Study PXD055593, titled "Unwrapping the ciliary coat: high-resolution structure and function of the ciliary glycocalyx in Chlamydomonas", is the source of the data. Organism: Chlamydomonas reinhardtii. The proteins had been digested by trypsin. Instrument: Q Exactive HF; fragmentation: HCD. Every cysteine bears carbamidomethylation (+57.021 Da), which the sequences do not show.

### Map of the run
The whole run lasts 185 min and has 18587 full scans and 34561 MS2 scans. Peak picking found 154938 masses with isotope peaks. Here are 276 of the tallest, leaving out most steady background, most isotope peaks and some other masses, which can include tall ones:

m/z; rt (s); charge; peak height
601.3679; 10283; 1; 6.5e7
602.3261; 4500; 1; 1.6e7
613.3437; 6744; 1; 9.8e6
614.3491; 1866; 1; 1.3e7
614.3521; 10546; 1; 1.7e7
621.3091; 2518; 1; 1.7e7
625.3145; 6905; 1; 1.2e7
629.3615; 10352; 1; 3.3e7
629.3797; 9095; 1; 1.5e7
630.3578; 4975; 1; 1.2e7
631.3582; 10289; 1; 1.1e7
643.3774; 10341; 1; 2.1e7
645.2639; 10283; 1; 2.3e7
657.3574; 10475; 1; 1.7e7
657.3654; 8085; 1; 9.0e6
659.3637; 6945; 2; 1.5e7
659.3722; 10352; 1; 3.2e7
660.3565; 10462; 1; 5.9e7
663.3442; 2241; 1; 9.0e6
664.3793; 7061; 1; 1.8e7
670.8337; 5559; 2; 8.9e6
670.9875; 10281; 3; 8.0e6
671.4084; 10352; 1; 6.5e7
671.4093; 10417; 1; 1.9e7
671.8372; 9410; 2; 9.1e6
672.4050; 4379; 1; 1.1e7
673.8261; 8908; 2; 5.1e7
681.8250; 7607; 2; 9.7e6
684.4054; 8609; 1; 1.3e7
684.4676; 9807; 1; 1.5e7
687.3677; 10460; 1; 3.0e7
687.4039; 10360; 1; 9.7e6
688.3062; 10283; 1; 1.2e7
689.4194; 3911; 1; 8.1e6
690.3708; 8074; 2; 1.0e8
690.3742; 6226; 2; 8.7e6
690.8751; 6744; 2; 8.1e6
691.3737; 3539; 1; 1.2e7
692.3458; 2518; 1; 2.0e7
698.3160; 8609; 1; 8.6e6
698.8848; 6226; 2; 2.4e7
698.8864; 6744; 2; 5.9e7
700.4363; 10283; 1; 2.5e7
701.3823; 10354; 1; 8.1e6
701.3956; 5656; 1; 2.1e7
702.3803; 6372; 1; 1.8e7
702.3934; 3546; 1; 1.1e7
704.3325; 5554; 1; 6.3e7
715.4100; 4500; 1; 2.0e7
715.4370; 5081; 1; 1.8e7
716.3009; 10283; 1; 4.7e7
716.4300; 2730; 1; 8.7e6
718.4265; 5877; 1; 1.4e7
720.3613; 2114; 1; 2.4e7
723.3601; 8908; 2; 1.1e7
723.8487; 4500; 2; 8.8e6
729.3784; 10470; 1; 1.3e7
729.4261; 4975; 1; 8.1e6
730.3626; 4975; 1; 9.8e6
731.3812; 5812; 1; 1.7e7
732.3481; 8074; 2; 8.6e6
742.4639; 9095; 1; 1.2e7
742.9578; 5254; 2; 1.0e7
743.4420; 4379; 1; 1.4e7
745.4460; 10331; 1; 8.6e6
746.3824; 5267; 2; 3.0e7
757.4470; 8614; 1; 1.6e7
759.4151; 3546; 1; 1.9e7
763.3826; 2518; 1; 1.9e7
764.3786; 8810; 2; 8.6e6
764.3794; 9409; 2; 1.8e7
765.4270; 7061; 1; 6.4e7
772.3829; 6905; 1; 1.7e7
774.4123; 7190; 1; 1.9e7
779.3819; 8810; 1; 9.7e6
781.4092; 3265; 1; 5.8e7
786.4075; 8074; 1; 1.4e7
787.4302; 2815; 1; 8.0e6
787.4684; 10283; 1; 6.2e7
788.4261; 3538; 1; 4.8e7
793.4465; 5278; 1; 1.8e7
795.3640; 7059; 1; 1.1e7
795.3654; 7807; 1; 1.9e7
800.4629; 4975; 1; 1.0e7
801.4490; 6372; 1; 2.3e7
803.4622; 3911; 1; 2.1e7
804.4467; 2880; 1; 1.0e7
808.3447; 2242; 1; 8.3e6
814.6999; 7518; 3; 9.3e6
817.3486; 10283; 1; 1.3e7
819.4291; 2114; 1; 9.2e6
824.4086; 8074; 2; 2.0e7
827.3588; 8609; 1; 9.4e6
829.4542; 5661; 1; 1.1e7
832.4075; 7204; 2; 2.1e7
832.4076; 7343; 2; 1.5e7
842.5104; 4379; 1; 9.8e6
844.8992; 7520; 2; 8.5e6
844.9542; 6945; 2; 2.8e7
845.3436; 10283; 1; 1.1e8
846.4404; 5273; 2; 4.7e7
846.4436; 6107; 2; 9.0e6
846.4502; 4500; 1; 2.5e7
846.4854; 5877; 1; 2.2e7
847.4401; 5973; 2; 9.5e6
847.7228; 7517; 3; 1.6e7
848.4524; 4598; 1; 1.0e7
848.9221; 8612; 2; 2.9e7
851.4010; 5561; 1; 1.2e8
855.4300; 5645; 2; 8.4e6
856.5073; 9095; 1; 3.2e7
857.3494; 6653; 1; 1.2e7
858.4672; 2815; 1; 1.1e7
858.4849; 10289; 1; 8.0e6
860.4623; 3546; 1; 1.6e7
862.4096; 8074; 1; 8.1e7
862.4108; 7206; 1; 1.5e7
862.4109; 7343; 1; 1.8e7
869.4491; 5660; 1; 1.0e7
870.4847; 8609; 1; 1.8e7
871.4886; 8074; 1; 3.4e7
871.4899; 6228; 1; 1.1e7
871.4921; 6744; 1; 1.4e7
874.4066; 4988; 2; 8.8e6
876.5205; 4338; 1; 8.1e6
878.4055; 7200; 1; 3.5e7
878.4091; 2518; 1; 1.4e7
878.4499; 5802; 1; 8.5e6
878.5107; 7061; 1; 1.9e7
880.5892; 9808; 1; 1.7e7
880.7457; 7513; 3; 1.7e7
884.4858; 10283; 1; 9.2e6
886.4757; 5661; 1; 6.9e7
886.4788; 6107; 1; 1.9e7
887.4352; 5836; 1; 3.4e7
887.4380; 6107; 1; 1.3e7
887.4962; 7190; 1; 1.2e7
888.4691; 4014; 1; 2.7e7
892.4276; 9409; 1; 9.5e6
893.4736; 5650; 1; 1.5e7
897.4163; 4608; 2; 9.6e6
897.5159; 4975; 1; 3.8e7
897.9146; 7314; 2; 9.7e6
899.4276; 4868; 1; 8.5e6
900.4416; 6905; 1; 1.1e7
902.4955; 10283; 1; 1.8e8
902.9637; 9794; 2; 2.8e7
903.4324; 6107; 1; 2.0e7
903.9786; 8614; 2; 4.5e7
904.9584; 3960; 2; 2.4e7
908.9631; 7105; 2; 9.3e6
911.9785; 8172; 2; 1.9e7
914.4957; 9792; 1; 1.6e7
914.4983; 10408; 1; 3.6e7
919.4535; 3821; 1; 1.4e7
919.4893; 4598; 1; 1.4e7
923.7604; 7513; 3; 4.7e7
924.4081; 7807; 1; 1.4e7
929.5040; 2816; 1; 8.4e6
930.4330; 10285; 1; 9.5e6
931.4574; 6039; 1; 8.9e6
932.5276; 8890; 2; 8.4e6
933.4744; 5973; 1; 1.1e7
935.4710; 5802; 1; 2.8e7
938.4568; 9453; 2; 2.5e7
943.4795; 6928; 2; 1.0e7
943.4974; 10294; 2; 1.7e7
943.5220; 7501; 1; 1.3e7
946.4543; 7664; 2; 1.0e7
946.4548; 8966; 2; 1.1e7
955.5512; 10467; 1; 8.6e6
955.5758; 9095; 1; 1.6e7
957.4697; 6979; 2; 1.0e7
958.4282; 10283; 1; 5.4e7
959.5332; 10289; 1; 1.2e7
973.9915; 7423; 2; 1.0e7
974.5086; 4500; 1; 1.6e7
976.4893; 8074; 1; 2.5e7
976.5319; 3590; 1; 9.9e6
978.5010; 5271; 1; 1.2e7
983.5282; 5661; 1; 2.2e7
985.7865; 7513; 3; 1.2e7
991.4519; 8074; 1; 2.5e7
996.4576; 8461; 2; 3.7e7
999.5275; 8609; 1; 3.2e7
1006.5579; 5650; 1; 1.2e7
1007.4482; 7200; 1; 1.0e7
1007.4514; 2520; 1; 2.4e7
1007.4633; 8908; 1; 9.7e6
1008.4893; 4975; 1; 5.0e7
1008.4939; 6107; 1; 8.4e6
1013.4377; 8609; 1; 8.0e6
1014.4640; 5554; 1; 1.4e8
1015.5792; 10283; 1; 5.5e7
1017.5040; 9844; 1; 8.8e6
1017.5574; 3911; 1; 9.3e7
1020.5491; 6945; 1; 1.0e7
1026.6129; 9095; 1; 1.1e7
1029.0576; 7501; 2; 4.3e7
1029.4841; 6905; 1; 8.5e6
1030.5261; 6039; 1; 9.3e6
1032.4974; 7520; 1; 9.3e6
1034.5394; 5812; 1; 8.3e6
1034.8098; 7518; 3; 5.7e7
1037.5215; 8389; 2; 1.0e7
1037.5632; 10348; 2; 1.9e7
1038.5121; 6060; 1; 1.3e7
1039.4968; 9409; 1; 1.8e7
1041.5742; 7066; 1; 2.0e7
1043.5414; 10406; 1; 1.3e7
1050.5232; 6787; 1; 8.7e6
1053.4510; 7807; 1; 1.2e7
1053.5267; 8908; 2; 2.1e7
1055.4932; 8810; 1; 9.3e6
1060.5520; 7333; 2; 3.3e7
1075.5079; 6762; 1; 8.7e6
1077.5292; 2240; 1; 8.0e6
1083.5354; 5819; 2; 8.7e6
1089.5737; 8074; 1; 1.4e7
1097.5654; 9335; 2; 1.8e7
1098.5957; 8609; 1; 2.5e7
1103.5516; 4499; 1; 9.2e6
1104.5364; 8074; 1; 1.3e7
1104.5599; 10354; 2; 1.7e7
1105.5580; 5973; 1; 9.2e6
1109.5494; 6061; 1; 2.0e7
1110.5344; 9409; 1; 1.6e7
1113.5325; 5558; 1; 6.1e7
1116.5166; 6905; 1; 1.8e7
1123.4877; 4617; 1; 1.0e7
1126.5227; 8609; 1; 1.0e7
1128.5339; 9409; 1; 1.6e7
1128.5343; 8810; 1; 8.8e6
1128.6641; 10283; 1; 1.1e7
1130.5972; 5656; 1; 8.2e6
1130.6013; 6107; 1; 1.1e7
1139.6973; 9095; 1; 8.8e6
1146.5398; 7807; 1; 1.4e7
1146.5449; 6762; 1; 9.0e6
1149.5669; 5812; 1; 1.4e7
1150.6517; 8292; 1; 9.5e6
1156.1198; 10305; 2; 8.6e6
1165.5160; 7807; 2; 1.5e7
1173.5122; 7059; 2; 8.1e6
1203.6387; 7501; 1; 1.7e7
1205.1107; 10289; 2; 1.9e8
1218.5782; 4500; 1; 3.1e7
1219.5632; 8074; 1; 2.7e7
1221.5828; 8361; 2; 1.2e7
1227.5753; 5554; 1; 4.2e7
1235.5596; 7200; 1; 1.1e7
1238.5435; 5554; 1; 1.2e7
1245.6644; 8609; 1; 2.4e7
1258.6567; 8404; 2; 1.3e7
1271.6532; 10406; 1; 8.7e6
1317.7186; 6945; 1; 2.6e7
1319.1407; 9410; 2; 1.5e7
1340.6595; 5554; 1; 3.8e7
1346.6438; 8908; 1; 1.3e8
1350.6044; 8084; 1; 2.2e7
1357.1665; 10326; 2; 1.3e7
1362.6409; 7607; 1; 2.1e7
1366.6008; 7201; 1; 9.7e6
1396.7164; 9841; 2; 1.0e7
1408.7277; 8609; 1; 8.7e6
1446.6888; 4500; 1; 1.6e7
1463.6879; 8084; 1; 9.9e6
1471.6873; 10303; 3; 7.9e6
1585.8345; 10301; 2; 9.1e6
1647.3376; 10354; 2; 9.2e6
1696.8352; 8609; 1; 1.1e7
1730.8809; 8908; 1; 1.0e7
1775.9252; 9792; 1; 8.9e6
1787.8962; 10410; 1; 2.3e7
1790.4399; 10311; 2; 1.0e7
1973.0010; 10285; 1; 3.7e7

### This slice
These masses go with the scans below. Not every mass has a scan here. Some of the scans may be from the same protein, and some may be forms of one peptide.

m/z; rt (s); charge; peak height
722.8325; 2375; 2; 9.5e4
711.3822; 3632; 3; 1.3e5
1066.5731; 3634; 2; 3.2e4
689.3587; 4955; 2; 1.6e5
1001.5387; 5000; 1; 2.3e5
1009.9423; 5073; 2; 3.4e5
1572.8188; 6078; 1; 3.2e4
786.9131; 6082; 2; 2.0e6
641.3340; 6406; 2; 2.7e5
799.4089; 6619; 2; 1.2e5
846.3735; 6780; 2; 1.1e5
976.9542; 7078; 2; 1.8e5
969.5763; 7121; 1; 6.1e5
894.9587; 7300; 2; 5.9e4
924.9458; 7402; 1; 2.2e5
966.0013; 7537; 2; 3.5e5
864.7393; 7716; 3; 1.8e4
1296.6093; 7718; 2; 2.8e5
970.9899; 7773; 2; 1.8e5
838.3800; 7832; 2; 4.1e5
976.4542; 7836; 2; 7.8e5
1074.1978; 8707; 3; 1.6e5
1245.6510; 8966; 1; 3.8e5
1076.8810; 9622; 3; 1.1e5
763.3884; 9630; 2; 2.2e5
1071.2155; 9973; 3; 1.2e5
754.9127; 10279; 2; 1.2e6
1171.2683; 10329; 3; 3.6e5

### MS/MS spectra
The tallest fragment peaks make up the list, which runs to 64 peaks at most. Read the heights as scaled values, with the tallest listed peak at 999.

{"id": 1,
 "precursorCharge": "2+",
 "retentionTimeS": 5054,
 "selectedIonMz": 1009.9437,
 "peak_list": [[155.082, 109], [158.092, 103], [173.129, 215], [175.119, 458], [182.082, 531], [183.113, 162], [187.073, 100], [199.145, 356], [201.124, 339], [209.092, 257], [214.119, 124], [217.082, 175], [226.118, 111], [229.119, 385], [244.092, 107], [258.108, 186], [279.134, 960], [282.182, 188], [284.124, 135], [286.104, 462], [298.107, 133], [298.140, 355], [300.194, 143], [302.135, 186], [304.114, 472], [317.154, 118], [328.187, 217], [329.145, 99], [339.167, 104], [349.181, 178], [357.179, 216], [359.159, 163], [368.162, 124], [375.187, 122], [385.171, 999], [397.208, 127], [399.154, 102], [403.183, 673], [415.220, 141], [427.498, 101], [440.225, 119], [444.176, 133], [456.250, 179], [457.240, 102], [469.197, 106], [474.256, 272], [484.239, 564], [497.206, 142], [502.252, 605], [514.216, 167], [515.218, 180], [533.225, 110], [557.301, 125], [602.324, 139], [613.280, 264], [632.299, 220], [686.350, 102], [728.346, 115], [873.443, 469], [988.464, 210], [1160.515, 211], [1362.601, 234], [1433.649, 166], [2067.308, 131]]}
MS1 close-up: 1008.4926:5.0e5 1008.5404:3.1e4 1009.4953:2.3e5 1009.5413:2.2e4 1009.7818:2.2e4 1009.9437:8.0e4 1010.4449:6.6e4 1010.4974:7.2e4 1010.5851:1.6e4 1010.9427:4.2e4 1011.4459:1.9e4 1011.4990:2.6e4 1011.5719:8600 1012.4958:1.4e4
Peak assignments: 175.119 (y1 +R); 349.181 (y3 +SS); 873.443 (y9); 988.464 (y10 +D); 1160.515 (y12 +GD); 1362.601 (y14 +AM); 1433.649 (y15 +A); 258.108 (b3 +GAE); 444.176 (b5 +DA); 515.218 (b6 +A); 158.092 (y1-NH3); 728.346 (y7-NH3); 497.206 (b6-H2O)
Peptide call: GAEDAAAAAMGDDAGPGIESSR
Probability: 90%

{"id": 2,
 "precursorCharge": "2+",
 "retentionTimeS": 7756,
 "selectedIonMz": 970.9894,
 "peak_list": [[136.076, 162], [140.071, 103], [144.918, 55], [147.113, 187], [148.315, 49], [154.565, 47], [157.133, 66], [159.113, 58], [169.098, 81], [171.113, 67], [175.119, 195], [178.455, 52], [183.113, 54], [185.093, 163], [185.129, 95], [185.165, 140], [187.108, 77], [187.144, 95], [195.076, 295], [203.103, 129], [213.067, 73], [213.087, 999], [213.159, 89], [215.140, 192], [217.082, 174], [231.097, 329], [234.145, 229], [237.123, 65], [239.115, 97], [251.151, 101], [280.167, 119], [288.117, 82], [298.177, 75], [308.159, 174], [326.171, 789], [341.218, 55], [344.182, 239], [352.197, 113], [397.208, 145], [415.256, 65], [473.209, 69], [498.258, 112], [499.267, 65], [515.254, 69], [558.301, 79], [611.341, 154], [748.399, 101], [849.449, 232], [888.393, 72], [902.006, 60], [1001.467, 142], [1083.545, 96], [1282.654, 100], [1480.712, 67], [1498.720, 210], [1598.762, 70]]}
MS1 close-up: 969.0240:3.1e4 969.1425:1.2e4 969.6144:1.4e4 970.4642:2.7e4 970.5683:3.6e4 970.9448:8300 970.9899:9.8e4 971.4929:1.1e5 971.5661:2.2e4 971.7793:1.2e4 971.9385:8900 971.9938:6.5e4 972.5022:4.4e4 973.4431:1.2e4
Peak assignments: 147.113 (y1 +K); 234.145 (y2 +S); 397.208 (y3 +Y); 498.258 (y4 +T); 611.341 (y5 +L); 748.399 (y6 +H); 849.449 (y7 +T); 1083.545 (y9 +SF); 1282.654 (y11 +AQ); 1498.720 (y13 +SE); 231.097 (b2 +ET); 344.182 (b3 +L); 1480.712 (y13-H2O); 213.087 (b2-H2O); 326.171 (b3-H2O); 203.103 (a2); 159.113 (int(VS-CO)); 169.098 (int(VS-H2O)); 185.165 (int(LV-CO)); 187.108 (int(VS)); 187.144 (int(TL-CO)); 213.159 (int(LV)); 215.140 (int(TL)); 217.082 (int(SE)); 239.115 (int(TH)); 251.151 (int(HL)); 288.117 (int(SEA)); 352.197 (int(THL)); 499.267 (int(FTHL)); 136.076 (imm. Y)
Peptide call: ETLVSEAQSFTHLTYSK
Probability: 99%

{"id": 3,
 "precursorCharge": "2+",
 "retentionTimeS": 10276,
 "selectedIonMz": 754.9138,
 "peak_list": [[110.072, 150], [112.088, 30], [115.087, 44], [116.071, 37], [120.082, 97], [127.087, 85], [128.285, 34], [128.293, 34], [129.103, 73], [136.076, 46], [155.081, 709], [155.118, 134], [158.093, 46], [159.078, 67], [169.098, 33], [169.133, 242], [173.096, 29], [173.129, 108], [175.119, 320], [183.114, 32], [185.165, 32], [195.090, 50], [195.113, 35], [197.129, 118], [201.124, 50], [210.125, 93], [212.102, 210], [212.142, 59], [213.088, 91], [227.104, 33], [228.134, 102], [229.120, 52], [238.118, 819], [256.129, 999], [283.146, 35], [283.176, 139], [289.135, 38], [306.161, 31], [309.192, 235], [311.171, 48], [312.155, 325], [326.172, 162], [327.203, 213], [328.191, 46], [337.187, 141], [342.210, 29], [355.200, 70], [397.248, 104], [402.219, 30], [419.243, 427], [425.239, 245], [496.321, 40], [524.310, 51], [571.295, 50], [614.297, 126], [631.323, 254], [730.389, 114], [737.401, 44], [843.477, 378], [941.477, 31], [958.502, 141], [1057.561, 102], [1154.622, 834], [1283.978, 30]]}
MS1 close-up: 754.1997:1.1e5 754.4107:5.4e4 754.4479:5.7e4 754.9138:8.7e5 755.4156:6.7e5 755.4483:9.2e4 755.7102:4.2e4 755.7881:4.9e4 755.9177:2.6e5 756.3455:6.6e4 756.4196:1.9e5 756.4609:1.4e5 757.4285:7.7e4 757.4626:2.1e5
Peak assignments: 175.119 (y1 +R); 306.161 (y2 +M); 419.243 (y3 +L); 631.323 (y5 +PD); 730.389 (y6 +V); 843.477 (y7 +L); 958.502 (y8 +D); 1057.561 (y9 +V); 1154.622 (y10 +P); 155.081 (b2 +PG); 256.129 (b3 +T); 355.200 (b4 +V); 158.093 (y1-NH3); 289.135 (y2-NH3); 402.219 (y3-NH3); 614.297 (y5-NH3); 941.477 (y8-NH3); 238.118 (b3-H2O); 337.187 (b4-H2O); 127.087 (a2); 228.134 (a3); 327.203 (a4); 159.078 (int(GT)); 169.133 (int(VP-CO)); 173.129 (int(TV-CO)); 183.114 (int(TV-H2O)); 197.129 (int(VP)); 201.124 (int(TV)); 213.088 (int(PD)); 229.120 (int(DL)); 312.155 (int(PVD)); 326.172 (int(PDL)); 425.239 (int(PVDL)); 524.310 (int(PVDLV)); 112.088 (imm. R-NH3)
Peptide call: PGTVPVDLVPDLMR
Probability: 99%

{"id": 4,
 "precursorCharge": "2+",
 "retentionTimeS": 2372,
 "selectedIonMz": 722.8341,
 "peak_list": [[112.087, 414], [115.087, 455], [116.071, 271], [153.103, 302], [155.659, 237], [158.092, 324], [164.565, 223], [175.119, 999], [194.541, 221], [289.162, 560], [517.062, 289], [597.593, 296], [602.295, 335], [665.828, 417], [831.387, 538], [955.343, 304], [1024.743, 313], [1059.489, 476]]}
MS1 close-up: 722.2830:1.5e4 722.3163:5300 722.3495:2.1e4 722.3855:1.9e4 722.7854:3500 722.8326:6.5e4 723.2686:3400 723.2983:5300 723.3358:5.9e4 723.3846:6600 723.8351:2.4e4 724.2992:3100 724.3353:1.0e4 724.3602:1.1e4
Peak assignments: 175.119 (y1 +R); 289.162 (y3 +GG); 602.295 (y6 +PSE); 1059.489 (y11); 158.092 (y1-NH3); 112.087 (imm. R-NH3)
Peptide call: DNRPMSAAPSEGGR
Probability: 90%

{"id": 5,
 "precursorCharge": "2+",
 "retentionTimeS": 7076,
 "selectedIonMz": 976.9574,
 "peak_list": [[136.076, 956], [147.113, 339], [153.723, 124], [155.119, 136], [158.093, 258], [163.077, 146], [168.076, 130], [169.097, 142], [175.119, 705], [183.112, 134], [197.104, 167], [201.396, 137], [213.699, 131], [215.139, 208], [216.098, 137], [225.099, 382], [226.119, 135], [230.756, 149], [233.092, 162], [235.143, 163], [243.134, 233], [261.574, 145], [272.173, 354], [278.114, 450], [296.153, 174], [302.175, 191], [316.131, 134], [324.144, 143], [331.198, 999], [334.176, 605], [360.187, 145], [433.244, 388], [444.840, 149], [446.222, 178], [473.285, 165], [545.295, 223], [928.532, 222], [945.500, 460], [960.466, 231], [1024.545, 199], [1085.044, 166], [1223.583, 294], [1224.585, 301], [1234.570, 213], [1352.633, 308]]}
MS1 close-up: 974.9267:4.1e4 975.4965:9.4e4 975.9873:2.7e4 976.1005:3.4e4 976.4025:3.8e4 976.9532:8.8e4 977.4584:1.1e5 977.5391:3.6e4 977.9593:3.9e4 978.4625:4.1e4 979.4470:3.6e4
Peak assignments: 175.119 (y1 +R); 473.285 (y4 +QLG); 945.500 (y8); 1223.583 (y10 +YD); 1352.633 (y11 +E); 278.114 (b2 +YN); 158.093 (y1-NH3); 136.076 (imm. Y); 1224.585 (y10 iso1)
Peptide call: YNVSHEYDTLEEQLGR
Probability: 85%

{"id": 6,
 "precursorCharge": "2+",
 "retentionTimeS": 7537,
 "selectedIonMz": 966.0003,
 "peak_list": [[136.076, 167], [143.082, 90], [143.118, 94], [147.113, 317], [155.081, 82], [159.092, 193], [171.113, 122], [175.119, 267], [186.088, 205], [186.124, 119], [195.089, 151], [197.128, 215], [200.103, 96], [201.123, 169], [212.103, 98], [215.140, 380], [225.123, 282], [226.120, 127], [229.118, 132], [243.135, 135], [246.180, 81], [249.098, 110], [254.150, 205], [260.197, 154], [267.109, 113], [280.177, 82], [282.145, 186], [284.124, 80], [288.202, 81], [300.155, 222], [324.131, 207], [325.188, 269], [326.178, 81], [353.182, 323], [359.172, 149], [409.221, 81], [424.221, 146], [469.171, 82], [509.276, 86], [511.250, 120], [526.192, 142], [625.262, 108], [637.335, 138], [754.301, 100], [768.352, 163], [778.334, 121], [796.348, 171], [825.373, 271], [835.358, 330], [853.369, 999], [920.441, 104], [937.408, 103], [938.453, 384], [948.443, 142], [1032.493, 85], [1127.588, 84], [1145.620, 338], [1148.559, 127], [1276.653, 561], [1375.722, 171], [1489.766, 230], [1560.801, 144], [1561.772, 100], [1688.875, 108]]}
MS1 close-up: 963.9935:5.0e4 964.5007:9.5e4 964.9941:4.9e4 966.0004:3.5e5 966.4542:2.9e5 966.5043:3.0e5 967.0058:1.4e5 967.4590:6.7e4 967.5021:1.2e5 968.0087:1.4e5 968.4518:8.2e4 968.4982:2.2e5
Peak assignments: 147.113 (y1 +K); 260.197 (y2 +L); 1145.620 (y10); 1276.653 (y11 +M); 1375.722 (y12 +V); 1489.766 (y13 +N); 1560.801 (y14 +A); 1688.875 (y16 +GA); 243.135 (b2 +EL); 300.155 (b3 +G); 225.123 (b2-H2O); 282.145 (b3-H2O); 353.182 (b4-H2O); 424.221 (b5-H2O); 637.335 (b7-H2O); 215.140 (a2); 200.103 (int(GAA))
Peptide call: ELGAANVMGEVSRDELLK
Probability: 99%

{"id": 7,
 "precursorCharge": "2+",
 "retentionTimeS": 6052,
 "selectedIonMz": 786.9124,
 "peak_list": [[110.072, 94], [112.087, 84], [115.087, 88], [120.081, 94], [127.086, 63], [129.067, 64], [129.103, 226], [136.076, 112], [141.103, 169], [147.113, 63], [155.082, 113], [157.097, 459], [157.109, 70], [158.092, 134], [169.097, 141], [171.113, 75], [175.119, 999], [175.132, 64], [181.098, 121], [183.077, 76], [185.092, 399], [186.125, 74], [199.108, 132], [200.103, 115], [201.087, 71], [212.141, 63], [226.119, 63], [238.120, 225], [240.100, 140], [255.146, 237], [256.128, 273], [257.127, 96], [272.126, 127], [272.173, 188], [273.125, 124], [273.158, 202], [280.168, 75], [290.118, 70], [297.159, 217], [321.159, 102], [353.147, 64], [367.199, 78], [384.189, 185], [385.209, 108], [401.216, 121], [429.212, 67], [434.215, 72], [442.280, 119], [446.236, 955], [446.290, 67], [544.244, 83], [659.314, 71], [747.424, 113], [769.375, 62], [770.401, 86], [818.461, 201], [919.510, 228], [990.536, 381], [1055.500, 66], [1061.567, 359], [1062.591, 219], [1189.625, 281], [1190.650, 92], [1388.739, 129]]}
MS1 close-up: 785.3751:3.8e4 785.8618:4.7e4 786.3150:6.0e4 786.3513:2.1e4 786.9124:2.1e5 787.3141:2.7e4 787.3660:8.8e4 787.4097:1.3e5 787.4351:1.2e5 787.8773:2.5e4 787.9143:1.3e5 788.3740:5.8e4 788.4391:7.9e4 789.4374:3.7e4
Peak assignments: 175.119 (y1 +R); 272.173 (y2 +P); 442.280 (y4 +GL); 747.424 (y7 +SFA); 818.461 (y8 +A); 919.510 (y9 +T); 990.536 (y10 +A); 1061.567 (y11 +A); 1189.625 (y12 +Q); 1388.739 (y14 +AQ); 185.092 (b2 +SP); 256.128 (b3 +A); 384.189 (b4 +Q); 157.109 (y1-H2O); 158.092 (y1-NH3); 255.146 (y2-NH3); 401.216 (y8-NH3++); 238.120 (b3-H2O); 157.097 (a2); 129.067 (int(AG)); 141.103 (int(PA-CO)); 169.097 (int(PA)); 171.113 (int(GL)); 200.103 (int(AQ)); 257.127 (int(QQ)); 297.159 (int(PAQ)); 112.087 (imm. R-NH3); 120.081 (imm. F)
Peptide call: SPAQQAATASFAGLPR
Probability: 99%

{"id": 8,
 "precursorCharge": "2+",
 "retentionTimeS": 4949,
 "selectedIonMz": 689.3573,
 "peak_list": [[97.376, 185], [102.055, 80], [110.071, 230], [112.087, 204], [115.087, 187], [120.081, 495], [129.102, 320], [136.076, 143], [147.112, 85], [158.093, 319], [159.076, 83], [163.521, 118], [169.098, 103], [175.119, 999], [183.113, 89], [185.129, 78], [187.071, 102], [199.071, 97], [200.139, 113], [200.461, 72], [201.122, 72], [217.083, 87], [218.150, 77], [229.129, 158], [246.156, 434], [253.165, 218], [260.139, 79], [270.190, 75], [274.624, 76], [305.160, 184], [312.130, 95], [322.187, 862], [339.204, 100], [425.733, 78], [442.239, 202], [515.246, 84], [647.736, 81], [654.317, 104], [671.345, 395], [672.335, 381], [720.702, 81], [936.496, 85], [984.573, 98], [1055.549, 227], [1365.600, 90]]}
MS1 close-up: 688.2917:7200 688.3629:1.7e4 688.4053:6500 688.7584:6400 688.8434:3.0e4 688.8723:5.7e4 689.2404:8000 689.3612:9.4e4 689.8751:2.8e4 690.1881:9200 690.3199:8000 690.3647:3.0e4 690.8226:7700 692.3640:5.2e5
Peak assignments: -
Peptide call: unassigned

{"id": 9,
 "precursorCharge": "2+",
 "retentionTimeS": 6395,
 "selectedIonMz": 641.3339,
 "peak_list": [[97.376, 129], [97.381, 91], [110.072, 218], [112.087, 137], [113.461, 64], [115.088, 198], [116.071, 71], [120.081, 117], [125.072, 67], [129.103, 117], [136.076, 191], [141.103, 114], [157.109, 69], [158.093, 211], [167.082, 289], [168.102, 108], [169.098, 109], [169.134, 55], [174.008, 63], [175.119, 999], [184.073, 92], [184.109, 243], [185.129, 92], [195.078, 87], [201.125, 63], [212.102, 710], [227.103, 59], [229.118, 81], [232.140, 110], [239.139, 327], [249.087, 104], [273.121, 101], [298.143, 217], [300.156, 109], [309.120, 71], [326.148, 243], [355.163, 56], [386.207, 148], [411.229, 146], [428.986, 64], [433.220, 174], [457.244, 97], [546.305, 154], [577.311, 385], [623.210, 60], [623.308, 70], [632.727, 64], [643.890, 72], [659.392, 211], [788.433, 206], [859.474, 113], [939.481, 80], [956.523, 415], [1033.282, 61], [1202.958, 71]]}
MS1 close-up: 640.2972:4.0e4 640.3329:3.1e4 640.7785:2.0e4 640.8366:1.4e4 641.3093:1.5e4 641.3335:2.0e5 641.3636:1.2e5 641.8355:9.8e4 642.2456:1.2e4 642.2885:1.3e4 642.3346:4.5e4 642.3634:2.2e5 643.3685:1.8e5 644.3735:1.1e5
Peak assignments: 175.119 (y1 +R); 232.140 (y2 +G); 433.220 (y4 +SN); 546.305 (y5 +I); 659.392 (y6 +L); 788.433 (y7 +E); 859.474 (y8 +A); 956.523 (y9 +P); 212.102 (b2 +PN); 326.148 (b3 +N); 157.109 (y1-H2O); 158.093 (y1-NH3); 386.207 (y7-NH3++); 939.481 (y9-NH3); 195.078 (b2-NH3); 309.120 (b3-NH3); 184.109 (a2); 141.103 (int(PA-CO)); 169.098 (int(PA)); 201.125 (int(IS)); 298.143 (int(PAE)); 411.229 (int(PAEL)); 112.087 (imm. R-NH3)
Peptide call: PNNPAELISNGR
Probability: 99%

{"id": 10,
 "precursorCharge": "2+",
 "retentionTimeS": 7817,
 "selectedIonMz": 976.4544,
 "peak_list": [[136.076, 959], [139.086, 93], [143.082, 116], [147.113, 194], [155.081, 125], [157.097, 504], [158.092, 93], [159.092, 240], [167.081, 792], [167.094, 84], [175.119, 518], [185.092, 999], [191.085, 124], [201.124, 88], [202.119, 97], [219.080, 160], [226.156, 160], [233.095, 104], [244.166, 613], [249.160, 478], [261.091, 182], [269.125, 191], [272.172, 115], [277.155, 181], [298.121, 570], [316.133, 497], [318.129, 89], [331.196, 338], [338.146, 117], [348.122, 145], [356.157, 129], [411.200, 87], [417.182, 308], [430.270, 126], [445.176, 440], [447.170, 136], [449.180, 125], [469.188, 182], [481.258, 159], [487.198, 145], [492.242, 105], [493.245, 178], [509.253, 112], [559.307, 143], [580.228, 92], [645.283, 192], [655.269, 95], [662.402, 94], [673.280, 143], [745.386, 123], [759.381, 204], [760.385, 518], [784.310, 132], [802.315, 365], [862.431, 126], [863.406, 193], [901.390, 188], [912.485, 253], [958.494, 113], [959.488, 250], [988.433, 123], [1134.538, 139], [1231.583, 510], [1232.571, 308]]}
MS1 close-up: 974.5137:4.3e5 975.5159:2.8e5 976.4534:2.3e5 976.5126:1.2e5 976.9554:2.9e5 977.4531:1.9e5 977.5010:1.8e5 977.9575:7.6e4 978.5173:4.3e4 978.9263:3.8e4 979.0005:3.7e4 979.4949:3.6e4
Peak assignments: 147.113 (y1 +K); 244.166 (y2 +P); 331.196 (y3 +S); 430.270 (y4 +V); 559.307 (y5 +E); 745.386 (y6 +W); 1134.538 (y11); 1231.583 (y12 +P); 277.155 (b2 +YL); 226.156 (y2-H2O); 249.160 (a2); 269.125 (int(PGGG)); 298.121 (int(PSM-H2O)); 316.133 (int(PSM)); 348.122 (int(SME)); 356.157 (int(PGGGS)); 445.176 (int(PSME)); 447.170 (int(MWE)); 487.198 (int(PGGGSM)); 136.076 (imm. Y); 159.092 (imm. W)
Peptide call: YLPSMEPGGGSMWEVSPK
Probability: 99%

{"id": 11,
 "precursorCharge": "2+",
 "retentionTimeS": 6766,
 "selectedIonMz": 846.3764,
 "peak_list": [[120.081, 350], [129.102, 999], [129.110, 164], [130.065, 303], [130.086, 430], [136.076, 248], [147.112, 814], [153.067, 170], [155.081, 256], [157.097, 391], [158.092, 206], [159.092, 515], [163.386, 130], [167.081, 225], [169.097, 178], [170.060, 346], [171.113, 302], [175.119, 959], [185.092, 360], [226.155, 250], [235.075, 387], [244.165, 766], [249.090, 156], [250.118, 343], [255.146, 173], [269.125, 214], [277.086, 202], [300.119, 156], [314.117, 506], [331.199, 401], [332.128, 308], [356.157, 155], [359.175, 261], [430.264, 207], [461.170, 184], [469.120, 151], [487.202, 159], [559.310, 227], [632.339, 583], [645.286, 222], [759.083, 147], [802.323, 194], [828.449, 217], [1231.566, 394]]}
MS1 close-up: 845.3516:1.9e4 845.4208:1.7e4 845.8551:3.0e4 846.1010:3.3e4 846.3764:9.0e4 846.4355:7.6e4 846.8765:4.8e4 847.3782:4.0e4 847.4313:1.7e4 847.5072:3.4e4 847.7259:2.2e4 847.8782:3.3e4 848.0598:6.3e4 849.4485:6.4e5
Against scan 10, this peptide measures about 260.16 Da lighter. The peaks in common include that scan's y1, y2, y3, y4, y5 and y12.
Peak assignments: 147.112 (y1 +K); 244.165 (y2 +P); 331.199 (y3 +S); 430.264 (y4 +V); 559.310 (y5 +E); 1231.566 (y12); 185.092 (b2 +PS); 332.128 (b3 +M(+15.99)); 461.170 (b4 +E); 129.102 (y1-H2O); 130.086 (y1-NH3); 226.155 (y2-H2O); 167.081 (b2-H2O); 314.117 (b3-H2O); 157.097 (a2); 155.081 (int(PG)); 235.075 (int(SM(+15.99))); 249.090 (int(M(+15.99)E-CO)); 269.125 (int(PGGG)); 277.086 (int(M(+15.99)E)); 356.157 (int(PGGGS)); 159.092 (imm. W)
Peptide call: PSM(+15.99)EPGGGSMWEVSPK
Probability: 99%

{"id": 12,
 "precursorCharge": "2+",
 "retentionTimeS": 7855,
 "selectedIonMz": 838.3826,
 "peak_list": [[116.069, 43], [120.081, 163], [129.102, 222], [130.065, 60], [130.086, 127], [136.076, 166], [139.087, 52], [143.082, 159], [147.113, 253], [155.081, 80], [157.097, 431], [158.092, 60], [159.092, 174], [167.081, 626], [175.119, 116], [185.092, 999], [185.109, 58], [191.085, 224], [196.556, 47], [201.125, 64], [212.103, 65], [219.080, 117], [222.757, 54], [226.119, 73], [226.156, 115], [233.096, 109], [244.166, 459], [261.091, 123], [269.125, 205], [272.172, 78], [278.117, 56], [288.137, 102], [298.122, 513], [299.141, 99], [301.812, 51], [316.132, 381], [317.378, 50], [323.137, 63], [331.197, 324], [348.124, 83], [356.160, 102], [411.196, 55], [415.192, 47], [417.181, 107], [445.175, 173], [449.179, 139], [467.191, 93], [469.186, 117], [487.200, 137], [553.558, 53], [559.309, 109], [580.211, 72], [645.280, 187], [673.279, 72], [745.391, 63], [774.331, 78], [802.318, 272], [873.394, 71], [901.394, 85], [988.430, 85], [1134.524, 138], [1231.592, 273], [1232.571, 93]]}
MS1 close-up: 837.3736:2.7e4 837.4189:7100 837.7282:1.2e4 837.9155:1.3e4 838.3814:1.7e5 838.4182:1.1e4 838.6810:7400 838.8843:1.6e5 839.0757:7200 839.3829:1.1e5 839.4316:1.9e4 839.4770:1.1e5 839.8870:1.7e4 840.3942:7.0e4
Relative to scan 11, the neutral mass is about 15.99 Da lighter. The peaks in common include scan 11's b2, y1, y2, y3 and y5. Shifted by that mass: that scan's b3 to 316.132, b4 to 445.175.
Peak assignments: 147.113 (y1 +K); 244.166 (y2 +P); 331.197 (y3 +S); 559.309 (y5 +EV); 745.391 (y6 +W); 1134.524 (y11); 185.092 (b2 +PS); 316.132 (b3 +M); 445.175 (b4 +E); 129.102 (y1-H2O); 130.086 (y1-NH3); 226.156 (y2-H2O); 167.081 (b2-H2O); 298.122 (b3-H2O); 157.097 (a2); 288.137 (a3); 417.181 (a4); 155.081 (int(PG)); 191.085 (int(SM-CO)); 212.103 (int(PGG)); 219.080 (int(SM)); 233.096 (int(ME-CO)); 261.091 (int(ME)); 269.125 (int(PGGG)); 348.124 (int(SME)); 356.160 (int(PGGGS)); 487.200 (int(PGGGSM)); 159.092 (imm. W)
Peptide call: PSMEPGGGSMWEVSPK
Probability: 99%

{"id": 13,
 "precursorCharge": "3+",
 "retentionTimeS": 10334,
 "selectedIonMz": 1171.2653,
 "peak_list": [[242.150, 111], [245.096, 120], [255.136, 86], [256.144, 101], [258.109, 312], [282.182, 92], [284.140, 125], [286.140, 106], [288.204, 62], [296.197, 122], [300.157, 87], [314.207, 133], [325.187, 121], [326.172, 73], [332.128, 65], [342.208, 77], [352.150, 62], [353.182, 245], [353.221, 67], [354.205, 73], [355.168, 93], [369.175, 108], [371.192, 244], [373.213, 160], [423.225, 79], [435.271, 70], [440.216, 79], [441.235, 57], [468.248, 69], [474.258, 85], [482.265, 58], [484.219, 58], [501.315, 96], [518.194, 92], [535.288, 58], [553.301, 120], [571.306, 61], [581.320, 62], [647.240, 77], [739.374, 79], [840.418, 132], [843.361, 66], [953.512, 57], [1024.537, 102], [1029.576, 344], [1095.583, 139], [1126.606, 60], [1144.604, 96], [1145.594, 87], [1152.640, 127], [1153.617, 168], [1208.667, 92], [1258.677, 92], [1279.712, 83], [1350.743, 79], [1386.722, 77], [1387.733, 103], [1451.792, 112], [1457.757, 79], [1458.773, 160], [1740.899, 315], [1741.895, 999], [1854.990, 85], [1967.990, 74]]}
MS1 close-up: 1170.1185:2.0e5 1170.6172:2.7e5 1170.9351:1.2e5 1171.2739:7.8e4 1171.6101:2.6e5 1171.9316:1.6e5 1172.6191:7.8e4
Peak assignments: 373.213 (y3 +PEK); 474.258 (y4 +T); 739.374 (y7 +GAH); 840.418 (y8 +T); 953.512 (y9 +L); 1024.537 (y10 +A); 1095.583 (y11 +A); 1208.667 (y12 +L); 1279.712 (y13 +A); 1350.743 (y14 +A); 1451.792 (y15 +T); 258.109 (b2 +EQ); 371.192 (b3 +L); 571.306 (b5 +LS); 468.248 (y9-H2O++); 353.182 (b3-H2O); 553.301 (b5-H2O); 1152.640 (b11-H2O); 1153.617 (b11-NH3); 296.197 (int(LLS-H2O)); 314.207 (int(LLS)); 332.128 (int(PM(+15.99)S)); 518.194 (int(PM(+15.99)SGE)); 647.240 (int(PM(+15.99)SGEE))
Peptide call: EQLLSLLQSTGEPM(+15.99)SGEELTAALAALTGAHTPEK with an M+2 precursor
Probability: 75%
Could also be: EQLLSLLQ(+0.98)STGEPM(+15.99)SGEELTAALAALTGAHTPEK with an M+1 precursor, 15%
Either deamidation, or the instrument picked a heavier isotope.

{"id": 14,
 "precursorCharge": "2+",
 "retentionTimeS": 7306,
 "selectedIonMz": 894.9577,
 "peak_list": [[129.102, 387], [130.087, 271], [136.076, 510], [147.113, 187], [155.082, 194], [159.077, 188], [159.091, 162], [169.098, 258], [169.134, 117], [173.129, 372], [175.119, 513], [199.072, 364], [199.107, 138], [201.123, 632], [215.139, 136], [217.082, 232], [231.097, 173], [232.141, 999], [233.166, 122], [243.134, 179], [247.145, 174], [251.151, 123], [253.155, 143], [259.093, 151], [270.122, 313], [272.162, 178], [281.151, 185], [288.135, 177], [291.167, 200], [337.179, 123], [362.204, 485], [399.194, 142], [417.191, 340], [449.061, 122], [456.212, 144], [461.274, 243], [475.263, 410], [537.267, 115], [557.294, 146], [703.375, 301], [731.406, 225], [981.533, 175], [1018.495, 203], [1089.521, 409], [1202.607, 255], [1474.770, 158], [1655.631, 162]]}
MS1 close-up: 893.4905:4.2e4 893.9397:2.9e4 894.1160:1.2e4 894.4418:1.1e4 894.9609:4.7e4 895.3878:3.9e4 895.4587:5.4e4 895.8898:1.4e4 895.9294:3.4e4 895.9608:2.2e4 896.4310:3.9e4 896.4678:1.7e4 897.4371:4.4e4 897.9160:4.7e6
Peak assignments: 175.119 (y1 +R); 232.141 (y2 +G); 475.263 (y4 +KD); 703.375 (y6 +LD); 1089.521 (y10); 1202.607 (y11 +L); 217.082 (b2 +ES); 199.072 (b2-H2O); 456.212 (b5-H2O); 272.162 (int(TGL))
Peptide call: ESVTGLLAEADLDKDGR
Probability: 99%

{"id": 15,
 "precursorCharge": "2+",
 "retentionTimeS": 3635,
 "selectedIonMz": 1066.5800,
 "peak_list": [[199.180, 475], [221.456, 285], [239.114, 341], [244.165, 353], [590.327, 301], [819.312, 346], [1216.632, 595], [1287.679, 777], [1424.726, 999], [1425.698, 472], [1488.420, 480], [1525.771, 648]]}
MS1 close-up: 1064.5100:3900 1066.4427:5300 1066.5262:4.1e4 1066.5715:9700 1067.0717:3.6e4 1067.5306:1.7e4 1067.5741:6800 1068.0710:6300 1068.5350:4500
Peak assignments: 244.165 (y2 +PK); 1216.632 (y11); 1287.679 (y12 +A); 1424.726 (y13 +H); 1525.771 (y14 +T); 199.180 (a2); 239.114 (int(HT))
Peptide call: LIGSVHTHAYEERPGAVAPK
Probability: 90%

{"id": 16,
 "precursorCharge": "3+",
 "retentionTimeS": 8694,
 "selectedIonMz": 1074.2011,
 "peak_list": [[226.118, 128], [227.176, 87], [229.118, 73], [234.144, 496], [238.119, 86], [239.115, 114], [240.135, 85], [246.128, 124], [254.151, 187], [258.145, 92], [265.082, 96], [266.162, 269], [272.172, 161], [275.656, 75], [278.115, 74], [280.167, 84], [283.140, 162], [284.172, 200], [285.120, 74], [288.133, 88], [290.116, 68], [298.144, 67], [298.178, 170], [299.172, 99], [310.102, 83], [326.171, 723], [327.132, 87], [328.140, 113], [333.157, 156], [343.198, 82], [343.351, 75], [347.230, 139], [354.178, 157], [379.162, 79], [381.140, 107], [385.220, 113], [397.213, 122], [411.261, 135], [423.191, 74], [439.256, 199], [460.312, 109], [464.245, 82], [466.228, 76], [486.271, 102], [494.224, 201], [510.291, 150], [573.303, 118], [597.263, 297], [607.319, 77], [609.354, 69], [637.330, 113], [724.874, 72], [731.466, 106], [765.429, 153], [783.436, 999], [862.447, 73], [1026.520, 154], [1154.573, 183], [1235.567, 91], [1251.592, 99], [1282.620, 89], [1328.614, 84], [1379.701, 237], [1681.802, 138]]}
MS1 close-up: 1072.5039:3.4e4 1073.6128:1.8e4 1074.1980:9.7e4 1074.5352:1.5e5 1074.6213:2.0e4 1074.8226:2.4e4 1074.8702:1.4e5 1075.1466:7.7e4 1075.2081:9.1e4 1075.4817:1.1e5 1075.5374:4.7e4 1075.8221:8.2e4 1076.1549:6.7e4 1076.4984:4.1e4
Peak assignments: 284.172 (y2 +HK); 385.220 (y3 +T); 486.271 (y4 +T); 573.303 (y5 +S); 783.436 (y7 +PL); 1026.520 (y10 +AGD); 1154.573 (y12 +GA); 1282.620 (y14 +GA); 1379.701 (y15 +P); 1681.802 (y19); 283.140 (b3 +ANP); 266.162 (y2-H2O); 765.429 (y7-H2O); 381.140 (b4-NH3); 494.224 (b5-NH3); 607.319 (b6-NH3); 226.118 (int(PGA)); 278.115 (int(GYG)); 280.167 (int(PLS-H2O)); 298.178 (int(PLS)); 326.171 (int(PDL)); 327.132 (int(NPD)); 354.178 (int(PGAGA)); 379.162 (int(GSYA)); 439.256 (int(PDLL)); 510.291 (int(PDLLA)); 637.330 (int(PLSTTH))
Peptide call: ANPDLLAVGYGSYAFGSGTPGAGAAGDPLSTTHK
Probability: 90%

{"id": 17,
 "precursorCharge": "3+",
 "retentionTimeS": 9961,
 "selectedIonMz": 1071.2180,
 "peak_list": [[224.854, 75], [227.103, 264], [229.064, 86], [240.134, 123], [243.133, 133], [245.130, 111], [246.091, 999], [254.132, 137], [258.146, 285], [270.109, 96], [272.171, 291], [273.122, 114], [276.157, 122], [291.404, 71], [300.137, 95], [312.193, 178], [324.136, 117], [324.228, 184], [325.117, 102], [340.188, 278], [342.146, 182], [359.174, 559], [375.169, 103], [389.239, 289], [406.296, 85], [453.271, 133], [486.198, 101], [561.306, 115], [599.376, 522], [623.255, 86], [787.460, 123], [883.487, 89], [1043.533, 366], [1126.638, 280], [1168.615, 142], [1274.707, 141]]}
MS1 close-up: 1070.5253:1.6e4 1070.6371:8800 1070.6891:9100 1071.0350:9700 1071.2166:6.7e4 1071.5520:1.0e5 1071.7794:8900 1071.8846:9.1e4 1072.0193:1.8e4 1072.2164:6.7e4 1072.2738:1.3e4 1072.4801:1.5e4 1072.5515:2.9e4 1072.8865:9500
Peak assignments: 276.157 (y2 +EK); 389.239 (y3 +L); 599.376 (y5 +PI); 787.460 (y7 +ST); 1126.638 (y10 +PEI); 246.091 (b2 +NM); 359.174 (b3 +L); 258.146 (y2-H2O); 229.064 (b2-NH3); 342.146 (b3-NH3); 227.103 (int(PE)); 243.133 (int(EL)); 245.130 (int(FP)); 273.122 (int(SQG)); 312.193 (int(TPI)); 324.228 (int(PIL)); 340.188 (int(PEI)); 453.271 (int(PILE))
Peptide call: NMLSSQGSFTETELGEVKFPEISTPILEK
Probability: 90%

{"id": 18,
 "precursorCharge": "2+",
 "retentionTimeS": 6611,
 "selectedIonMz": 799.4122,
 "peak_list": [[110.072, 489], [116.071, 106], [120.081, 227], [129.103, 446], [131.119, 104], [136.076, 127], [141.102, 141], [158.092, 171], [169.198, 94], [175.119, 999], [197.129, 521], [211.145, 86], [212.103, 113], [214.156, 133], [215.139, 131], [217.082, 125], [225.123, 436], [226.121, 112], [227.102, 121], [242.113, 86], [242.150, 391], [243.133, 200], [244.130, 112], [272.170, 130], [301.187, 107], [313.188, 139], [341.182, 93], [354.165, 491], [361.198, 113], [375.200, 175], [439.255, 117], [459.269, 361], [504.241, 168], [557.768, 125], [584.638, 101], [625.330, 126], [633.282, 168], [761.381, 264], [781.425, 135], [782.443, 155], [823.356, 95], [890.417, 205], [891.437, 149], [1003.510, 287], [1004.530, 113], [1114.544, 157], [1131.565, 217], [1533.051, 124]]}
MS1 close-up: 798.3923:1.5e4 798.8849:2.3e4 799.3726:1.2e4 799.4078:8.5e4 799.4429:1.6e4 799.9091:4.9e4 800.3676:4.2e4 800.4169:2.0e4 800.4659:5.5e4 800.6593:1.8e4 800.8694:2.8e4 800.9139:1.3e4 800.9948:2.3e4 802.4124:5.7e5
Peak assignments: 175.119 (y1 +R); 375.200 (y3 +AE); 504.241 (y4 +E); 633.282 (y5 +E); 761.381 (y6 +K); 890.417 (y7 +E); 1003.510 (y8 +L); 1131.565 (y9 +Q); 225.123 (b2 +(-17.03)-QL); 354.165 (b3 +E); 158.092 (y1-NH3); 1114.544 (y9-NH3); 557.768 (y9-NH3++); 197.129 (a2); 214.156 (int(LQ-CO)); 215.139 (int(LE-CO)); 242.150 (int(LQ)); 243.133 (int(LE))
Peptide call: (-17.03)-QLELQLEKEEAER
Probability: 99%

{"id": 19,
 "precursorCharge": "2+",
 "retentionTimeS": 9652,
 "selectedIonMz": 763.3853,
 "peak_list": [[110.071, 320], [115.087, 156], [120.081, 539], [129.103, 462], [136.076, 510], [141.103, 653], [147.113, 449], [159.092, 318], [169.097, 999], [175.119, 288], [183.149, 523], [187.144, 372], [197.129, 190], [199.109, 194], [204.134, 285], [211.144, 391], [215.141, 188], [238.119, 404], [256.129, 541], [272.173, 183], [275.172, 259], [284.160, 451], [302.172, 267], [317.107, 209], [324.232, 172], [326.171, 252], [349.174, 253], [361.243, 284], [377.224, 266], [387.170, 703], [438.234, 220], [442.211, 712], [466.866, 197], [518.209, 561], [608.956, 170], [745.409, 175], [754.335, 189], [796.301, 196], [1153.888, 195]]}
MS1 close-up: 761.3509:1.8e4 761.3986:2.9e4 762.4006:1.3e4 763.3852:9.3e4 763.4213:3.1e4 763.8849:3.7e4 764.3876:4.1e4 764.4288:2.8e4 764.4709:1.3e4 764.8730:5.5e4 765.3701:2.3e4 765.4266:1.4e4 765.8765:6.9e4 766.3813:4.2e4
Peak assignments: 147.113 (y1 +K); 204.134 (y2 +G); 275.172 (y3 +A); 438.234 (y4 +Y); 754.335 (y7 +SND); 169.097 (b2 +AP); 129.103 (y1-H2O); 141.103 (a2); 284.160 (int(TLS-H2O)); 302.172 (int(TLS)); 317.107 (int(SND)); 120.081 (imm. F); 136.076 (imm. Y)
Peptide call: APLFETLSNDYAGK
Probability: 90%

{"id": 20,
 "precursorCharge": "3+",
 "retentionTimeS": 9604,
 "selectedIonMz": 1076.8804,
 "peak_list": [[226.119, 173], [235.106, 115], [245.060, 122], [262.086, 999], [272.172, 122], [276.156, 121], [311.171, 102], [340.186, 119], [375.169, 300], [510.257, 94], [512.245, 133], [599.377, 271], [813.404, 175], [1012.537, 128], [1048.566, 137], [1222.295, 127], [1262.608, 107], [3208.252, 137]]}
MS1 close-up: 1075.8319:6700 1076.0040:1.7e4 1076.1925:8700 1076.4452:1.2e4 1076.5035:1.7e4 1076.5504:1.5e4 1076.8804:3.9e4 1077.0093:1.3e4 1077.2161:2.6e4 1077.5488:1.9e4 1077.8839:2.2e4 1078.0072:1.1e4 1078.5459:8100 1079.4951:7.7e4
Peak assignments: 276.156 (y2 +EK); 599.377 (y5 +PIL); 262.086 (b2 +NM(+15.99)); 375.169 (b3 +L); 1012.537 (y9-NH3); 245.060 (b2-NH3); 311.171 (b3-CH4SO); 235.106 (int(SF)); 340.186 (int(PEI))
Peptide call: NM(+15.99)LSSQGSFTETELGEVKFPEISTPILEK with an M+1 precursor
Probability: 60%

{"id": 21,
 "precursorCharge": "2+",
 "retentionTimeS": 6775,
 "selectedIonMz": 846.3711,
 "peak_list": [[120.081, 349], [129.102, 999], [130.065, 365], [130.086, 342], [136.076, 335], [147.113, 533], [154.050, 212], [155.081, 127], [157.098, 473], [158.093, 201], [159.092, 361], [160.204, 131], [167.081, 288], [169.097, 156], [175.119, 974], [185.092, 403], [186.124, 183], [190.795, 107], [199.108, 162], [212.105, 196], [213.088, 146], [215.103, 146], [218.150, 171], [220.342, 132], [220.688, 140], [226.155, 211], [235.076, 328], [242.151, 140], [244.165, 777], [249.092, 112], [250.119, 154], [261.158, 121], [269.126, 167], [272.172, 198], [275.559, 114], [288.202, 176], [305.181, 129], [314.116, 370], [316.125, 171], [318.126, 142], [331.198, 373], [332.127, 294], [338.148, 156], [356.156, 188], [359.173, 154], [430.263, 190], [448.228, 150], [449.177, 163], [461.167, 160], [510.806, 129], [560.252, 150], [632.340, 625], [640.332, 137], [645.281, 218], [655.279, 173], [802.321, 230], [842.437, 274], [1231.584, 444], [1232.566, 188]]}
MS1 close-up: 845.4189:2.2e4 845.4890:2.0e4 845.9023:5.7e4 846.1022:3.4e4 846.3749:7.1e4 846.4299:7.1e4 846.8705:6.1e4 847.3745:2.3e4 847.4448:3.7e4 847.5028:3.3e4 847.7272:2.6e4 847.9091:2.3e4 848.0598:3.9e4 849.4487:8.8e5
Same precursor as scan 11 and at about the same time. Shared peaks include that scan's b2, b3, b4, y1, y2, y3, y4 and y12.
Peak assignments: 147.113 (y1 +K); 244.165 (y2 +P); 331.198 (y3 +S); 430.263 (y4 +V); 1231.584 (y12); 185.092 (b2 +PS); 332.127 (b3 +M(+15.99)); 461.167 (b4 +E); 129.102 (y1-H2O); 130.086 (y1-NH3); 226.155 (y2-H2O); 167.081 (b2-H2O); 314.116 (b3-H2O); 157.098 (a2); 212.105 (int(PGG)); 269.126 (int(PGGG)); 356.156 (int(PGGGS)); 159.092 (imm. W)
Peptide call: PSM(+15.99)EPGGGSMWEVSPK
Probability: 90%

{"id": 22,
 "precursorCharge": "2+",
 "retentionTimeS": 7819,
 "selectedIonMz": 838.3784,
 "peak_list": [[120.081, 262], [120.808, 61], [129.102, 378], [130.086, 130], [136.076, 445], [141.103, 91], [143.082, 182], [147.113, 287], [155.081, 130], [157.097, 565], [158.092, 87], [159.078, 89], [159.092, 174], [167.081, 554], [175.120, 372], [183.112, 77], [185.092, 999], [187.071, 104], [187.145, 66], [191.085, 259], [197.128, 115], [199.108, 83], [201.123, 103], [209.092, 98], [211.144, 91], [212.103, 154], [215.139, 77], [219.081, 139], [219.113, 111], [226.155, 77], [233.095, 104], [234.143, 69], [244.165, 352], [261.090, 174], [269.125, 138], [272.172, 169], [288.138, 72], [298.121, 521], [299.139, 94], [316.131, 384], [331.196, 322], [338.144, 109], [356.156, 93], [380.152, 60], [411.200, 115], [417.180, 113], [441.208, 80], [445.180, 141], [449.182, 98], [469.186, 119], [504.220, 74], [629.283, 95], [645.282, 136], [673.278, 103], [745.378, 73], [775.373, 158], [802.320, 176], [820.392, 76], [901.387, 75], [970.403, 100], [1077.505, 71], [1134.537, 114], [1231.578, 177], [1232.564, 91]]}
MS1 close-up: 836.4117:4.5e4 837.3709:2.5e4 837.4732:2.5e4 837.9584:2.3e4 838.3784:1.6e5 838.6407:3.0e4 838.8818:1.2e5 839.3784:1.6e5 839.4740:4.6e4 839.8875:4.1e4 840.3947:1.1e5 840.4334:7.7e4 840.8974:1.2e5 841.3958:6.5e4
Same precursor as scan 12. Shared peaks include that scan's b2, b3, b4, y1, y2, y3, y6 and y11.
Peak assignments: 147.113 (y1 +K); 244.165 (y2 +P); 331.196 (y3 +S); 745.378 (y6 +WEV); 1077.505 (y10); 1134.537 (y11 +G); 1231.578 (y12 +P); 185.092 (b2 +PS); 316.131 (b3 +M); 445.180 (b4 +E); 129.102 (y1-H2O); 130.086 (y1-NH3); 226.155 (y2-H2O); 167.081 (b2-H2O); 298.121 (b3-H2O); 157.097 (a2); 288.138 (a3); 417.180 (a4); 155.081 (int(PG)); 191.085 (int(SM-CO)); 212.103 (int(PGG)); 219.081 (int(SM)); 233.095 (int(ME-CO)); 261.090 (int(ME)); 269.125 (int(PGGG)); 356.156 (int(PGGGS)); 159.092 (imm. W)
Peptide call: PSMEPGGGSMWEVSPK
Probability: 99%

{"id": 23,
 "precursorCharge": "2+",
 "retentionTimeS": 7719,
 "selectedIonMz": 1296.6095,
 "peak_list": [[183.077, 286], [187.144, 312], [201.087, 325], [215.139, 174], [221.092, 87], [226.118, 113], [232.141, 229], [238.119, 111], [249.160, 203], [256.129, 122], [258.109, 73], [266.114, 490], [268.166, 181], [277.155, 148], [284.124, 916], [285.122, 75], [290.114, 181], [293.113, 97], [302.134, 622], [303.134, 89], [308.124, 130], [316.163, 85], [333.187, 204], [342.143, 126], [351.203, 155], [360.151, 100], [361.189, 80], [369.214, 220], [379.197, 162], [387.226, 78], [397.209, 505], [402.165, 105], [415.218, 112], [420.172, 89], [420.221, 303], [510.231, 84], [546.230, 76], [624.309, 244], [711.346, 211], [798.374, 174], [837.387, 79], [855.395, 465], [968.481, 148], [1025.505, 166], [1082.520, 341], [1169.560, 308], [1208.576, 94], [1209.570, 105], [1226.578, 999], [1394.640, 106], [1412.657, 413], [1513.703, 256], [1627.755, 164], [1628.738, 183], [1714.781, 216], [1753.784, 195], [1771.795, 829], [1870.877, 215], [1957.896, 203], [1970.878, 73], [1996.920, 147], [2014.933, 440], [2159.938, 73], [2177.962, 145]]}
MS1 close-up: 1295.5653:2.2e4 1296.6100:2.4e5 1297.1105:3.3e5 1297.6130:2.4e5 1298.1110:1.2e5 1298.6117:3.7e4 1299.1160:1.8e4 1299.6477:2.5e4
Peak assignments: 232.141 (y2 +GR); 333.187 (y3 +T); 420.221 (y4 +S); 624.309 (y6 +GF); 711.346 (y7 +S); 798.374 (y8 +S); 855.395 (y9 +G); 968.481 (y10 +L); 1025.505 (y11 +G); 1082.520 (y12 +G); 1169.560 (y13 +S); 1226.578 (y14 +G); 1412.657 (y15 +W); 1513.703 (y16 +T); 1627.755 (y17 +N); 1714.781 (y18 +S); 1771.795 (y19 +G); 1870.877 (y20 +V); 1957.896 (y21 +S); 2014.933 (y22 +G); 2177.962 (y23 +Y); 201.087 (b2 +EA); 302.134 (b3 +T); 415.218 (b4 +L); 316.163 (y3-NH3); 837.387 (y9-H2O); 1208.576 (y14-H2O); 1209.570 (y14-NH3); 1394.640 (y15-H2O); 1753.784 (y19-H2O); 1996.920 (y22-H2O); 183.077 (b2-H2O); 284.124 (b3-H2O); 397.209 (b4-H2O); 387.226 (a4); 187.144 (int(TL-CO)); 215.139 (int(TL)); 221.092 (int(YG)); 249.160 (int(LY-CO)); 277.155 (int(LY)); 290.114 (int(YGS-H2O)); 308.124 (int(YGS)); 360.151 (int(GSNT))
Peptide call: EATLYGSVGSNTWGSGGLGSSGFSTGR
Probability: 99%

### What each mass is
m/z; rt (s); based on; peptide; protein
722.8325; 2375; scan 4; DNRPMSAAPSEGGR; BOP5
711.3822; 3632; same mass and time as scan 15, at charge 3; LIGSVHTHAYEERPGAVAPK; Uncharacterized protein (A8IZF3)
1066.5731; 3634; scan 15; LIGSVHTHAYEERPGAVAPK; Uncharacterized protein (A8IZF3)
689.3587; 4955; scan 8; no label; -
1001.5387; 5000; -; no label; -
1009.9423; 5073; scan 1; GAEDAAAAAMGDDAGPGIESSR; BOP5
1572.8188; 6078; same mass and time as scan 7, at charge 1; SPAQQAATASFAGLPR; Uncharacterized protein (A8IZF3)
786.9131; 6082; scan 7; SPAQQAATASFAGLPR; Uncharacterized protein (A8IZF3)
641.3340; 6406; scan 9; PNNPAELISNGR; Cilia- and flagella-associated protein 251 (A0A2K3DY12)
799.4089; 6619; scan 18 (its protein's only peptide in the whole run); (-17.03)-QLELQLEKEEAER; Uncharacterized protein (A0A2K3CUY1) (rests on one peptide)
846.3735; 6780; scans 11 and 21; PSM(+15.99)EPGGGSMWEVSPK; Uncharacterized protein (A8IZF3)
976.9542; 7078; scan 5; YNVSHEYDTLEEQLGR; BOP5
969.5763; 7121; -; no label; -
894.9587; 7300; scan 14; ESVTGLLAEADLDKDGR; Uncharacterized protein (A0A2K3E5B6)
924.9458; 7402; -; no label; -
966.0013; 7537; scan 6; ELGAANVMGEVSRDELLK; Uncharacterized protein (A8J3B6)
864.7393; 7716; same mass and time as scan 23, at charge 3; EATLYGSVGSNTWGSGGLGSSGFSTGR; Uncharacterized protein (A8IZF3)
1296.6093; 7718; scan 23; EATLYGSVGSNTWGSGGLGSSGFSTGR; Uncharacterized protein (A8IZF3)
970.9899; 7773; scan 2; ETLVSEAQSFTHLTYSK; Uncharacterized protein (A8J3B6)
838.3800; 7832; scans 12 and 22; PSMEPGGGSMWEVSPK; Uncharacterized protein (A8IZF3)
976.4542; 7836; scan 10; YLPSMEPGGGSMWEVSPK; Uncharacterized protein (A8IZF3)
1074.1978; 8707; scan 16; ANPDLLAVGYGSYAFGSGTPGAGAAGDPLSTTHK; BOP5
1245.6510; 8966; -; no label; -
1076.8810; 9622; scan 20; NM(+15.99)LSSQGSFTETELGEVKFPEISTPILEK with an M+1 precursor (uncertain); Elongin-C (A8JCS9), if the peptide is right
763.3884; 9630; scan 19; APLFETLSNDYAGK; TRXH
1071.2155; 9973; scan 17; NMLSSQGSFTETELGEVKFPEISTPILEK; Elongin-C (A8JCS9)
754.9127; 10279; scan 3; PGTVPVDLVPDLMR; Cilia- and flagella-associated protein 251 (A0A2K3DY12)
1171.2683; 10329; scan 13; EQLLSLLQSTGEPM(+15.99)SGEELTAALAALTGAHTPEK with an M+2 precursor (uncertain); Cilia- and flagella-associated protein 251 (A0A2K3DY12)

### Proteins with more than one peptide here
- Scans 1, 4, 5 and 16: 4 peptides of Dynein axonemal intermediate chain 4 (BOP5, Q5XPS1). These scans cover residues 161-182, 484-497, 628-661 and 1022-1037 of its 1057 residues.
- Scans 2 and 6: 2 peptides of Uncharacterized protein (CHLRE_16g674515v5, A8J3B6). These scans cover residues 167-184 and 446-462 of its 1024 residues.
- Scans 3, 9 and 13: 3 peptides of Cilia- and flagella-associated protein 251 (CHLRE_03g185650v5, A0A2K3DY12). These scans cover residues 178-189, 756-769 and 844-877 of its 906 residues.
- Scans 7, 10, 11, 12, 15, 21, 22 and 23: 5 peptides of Uncharacterized protein (CHLRE_08g375050v5, A8IZF3). These scans cover residues 38-57, 162-206 and 271-286 of its 287 residues.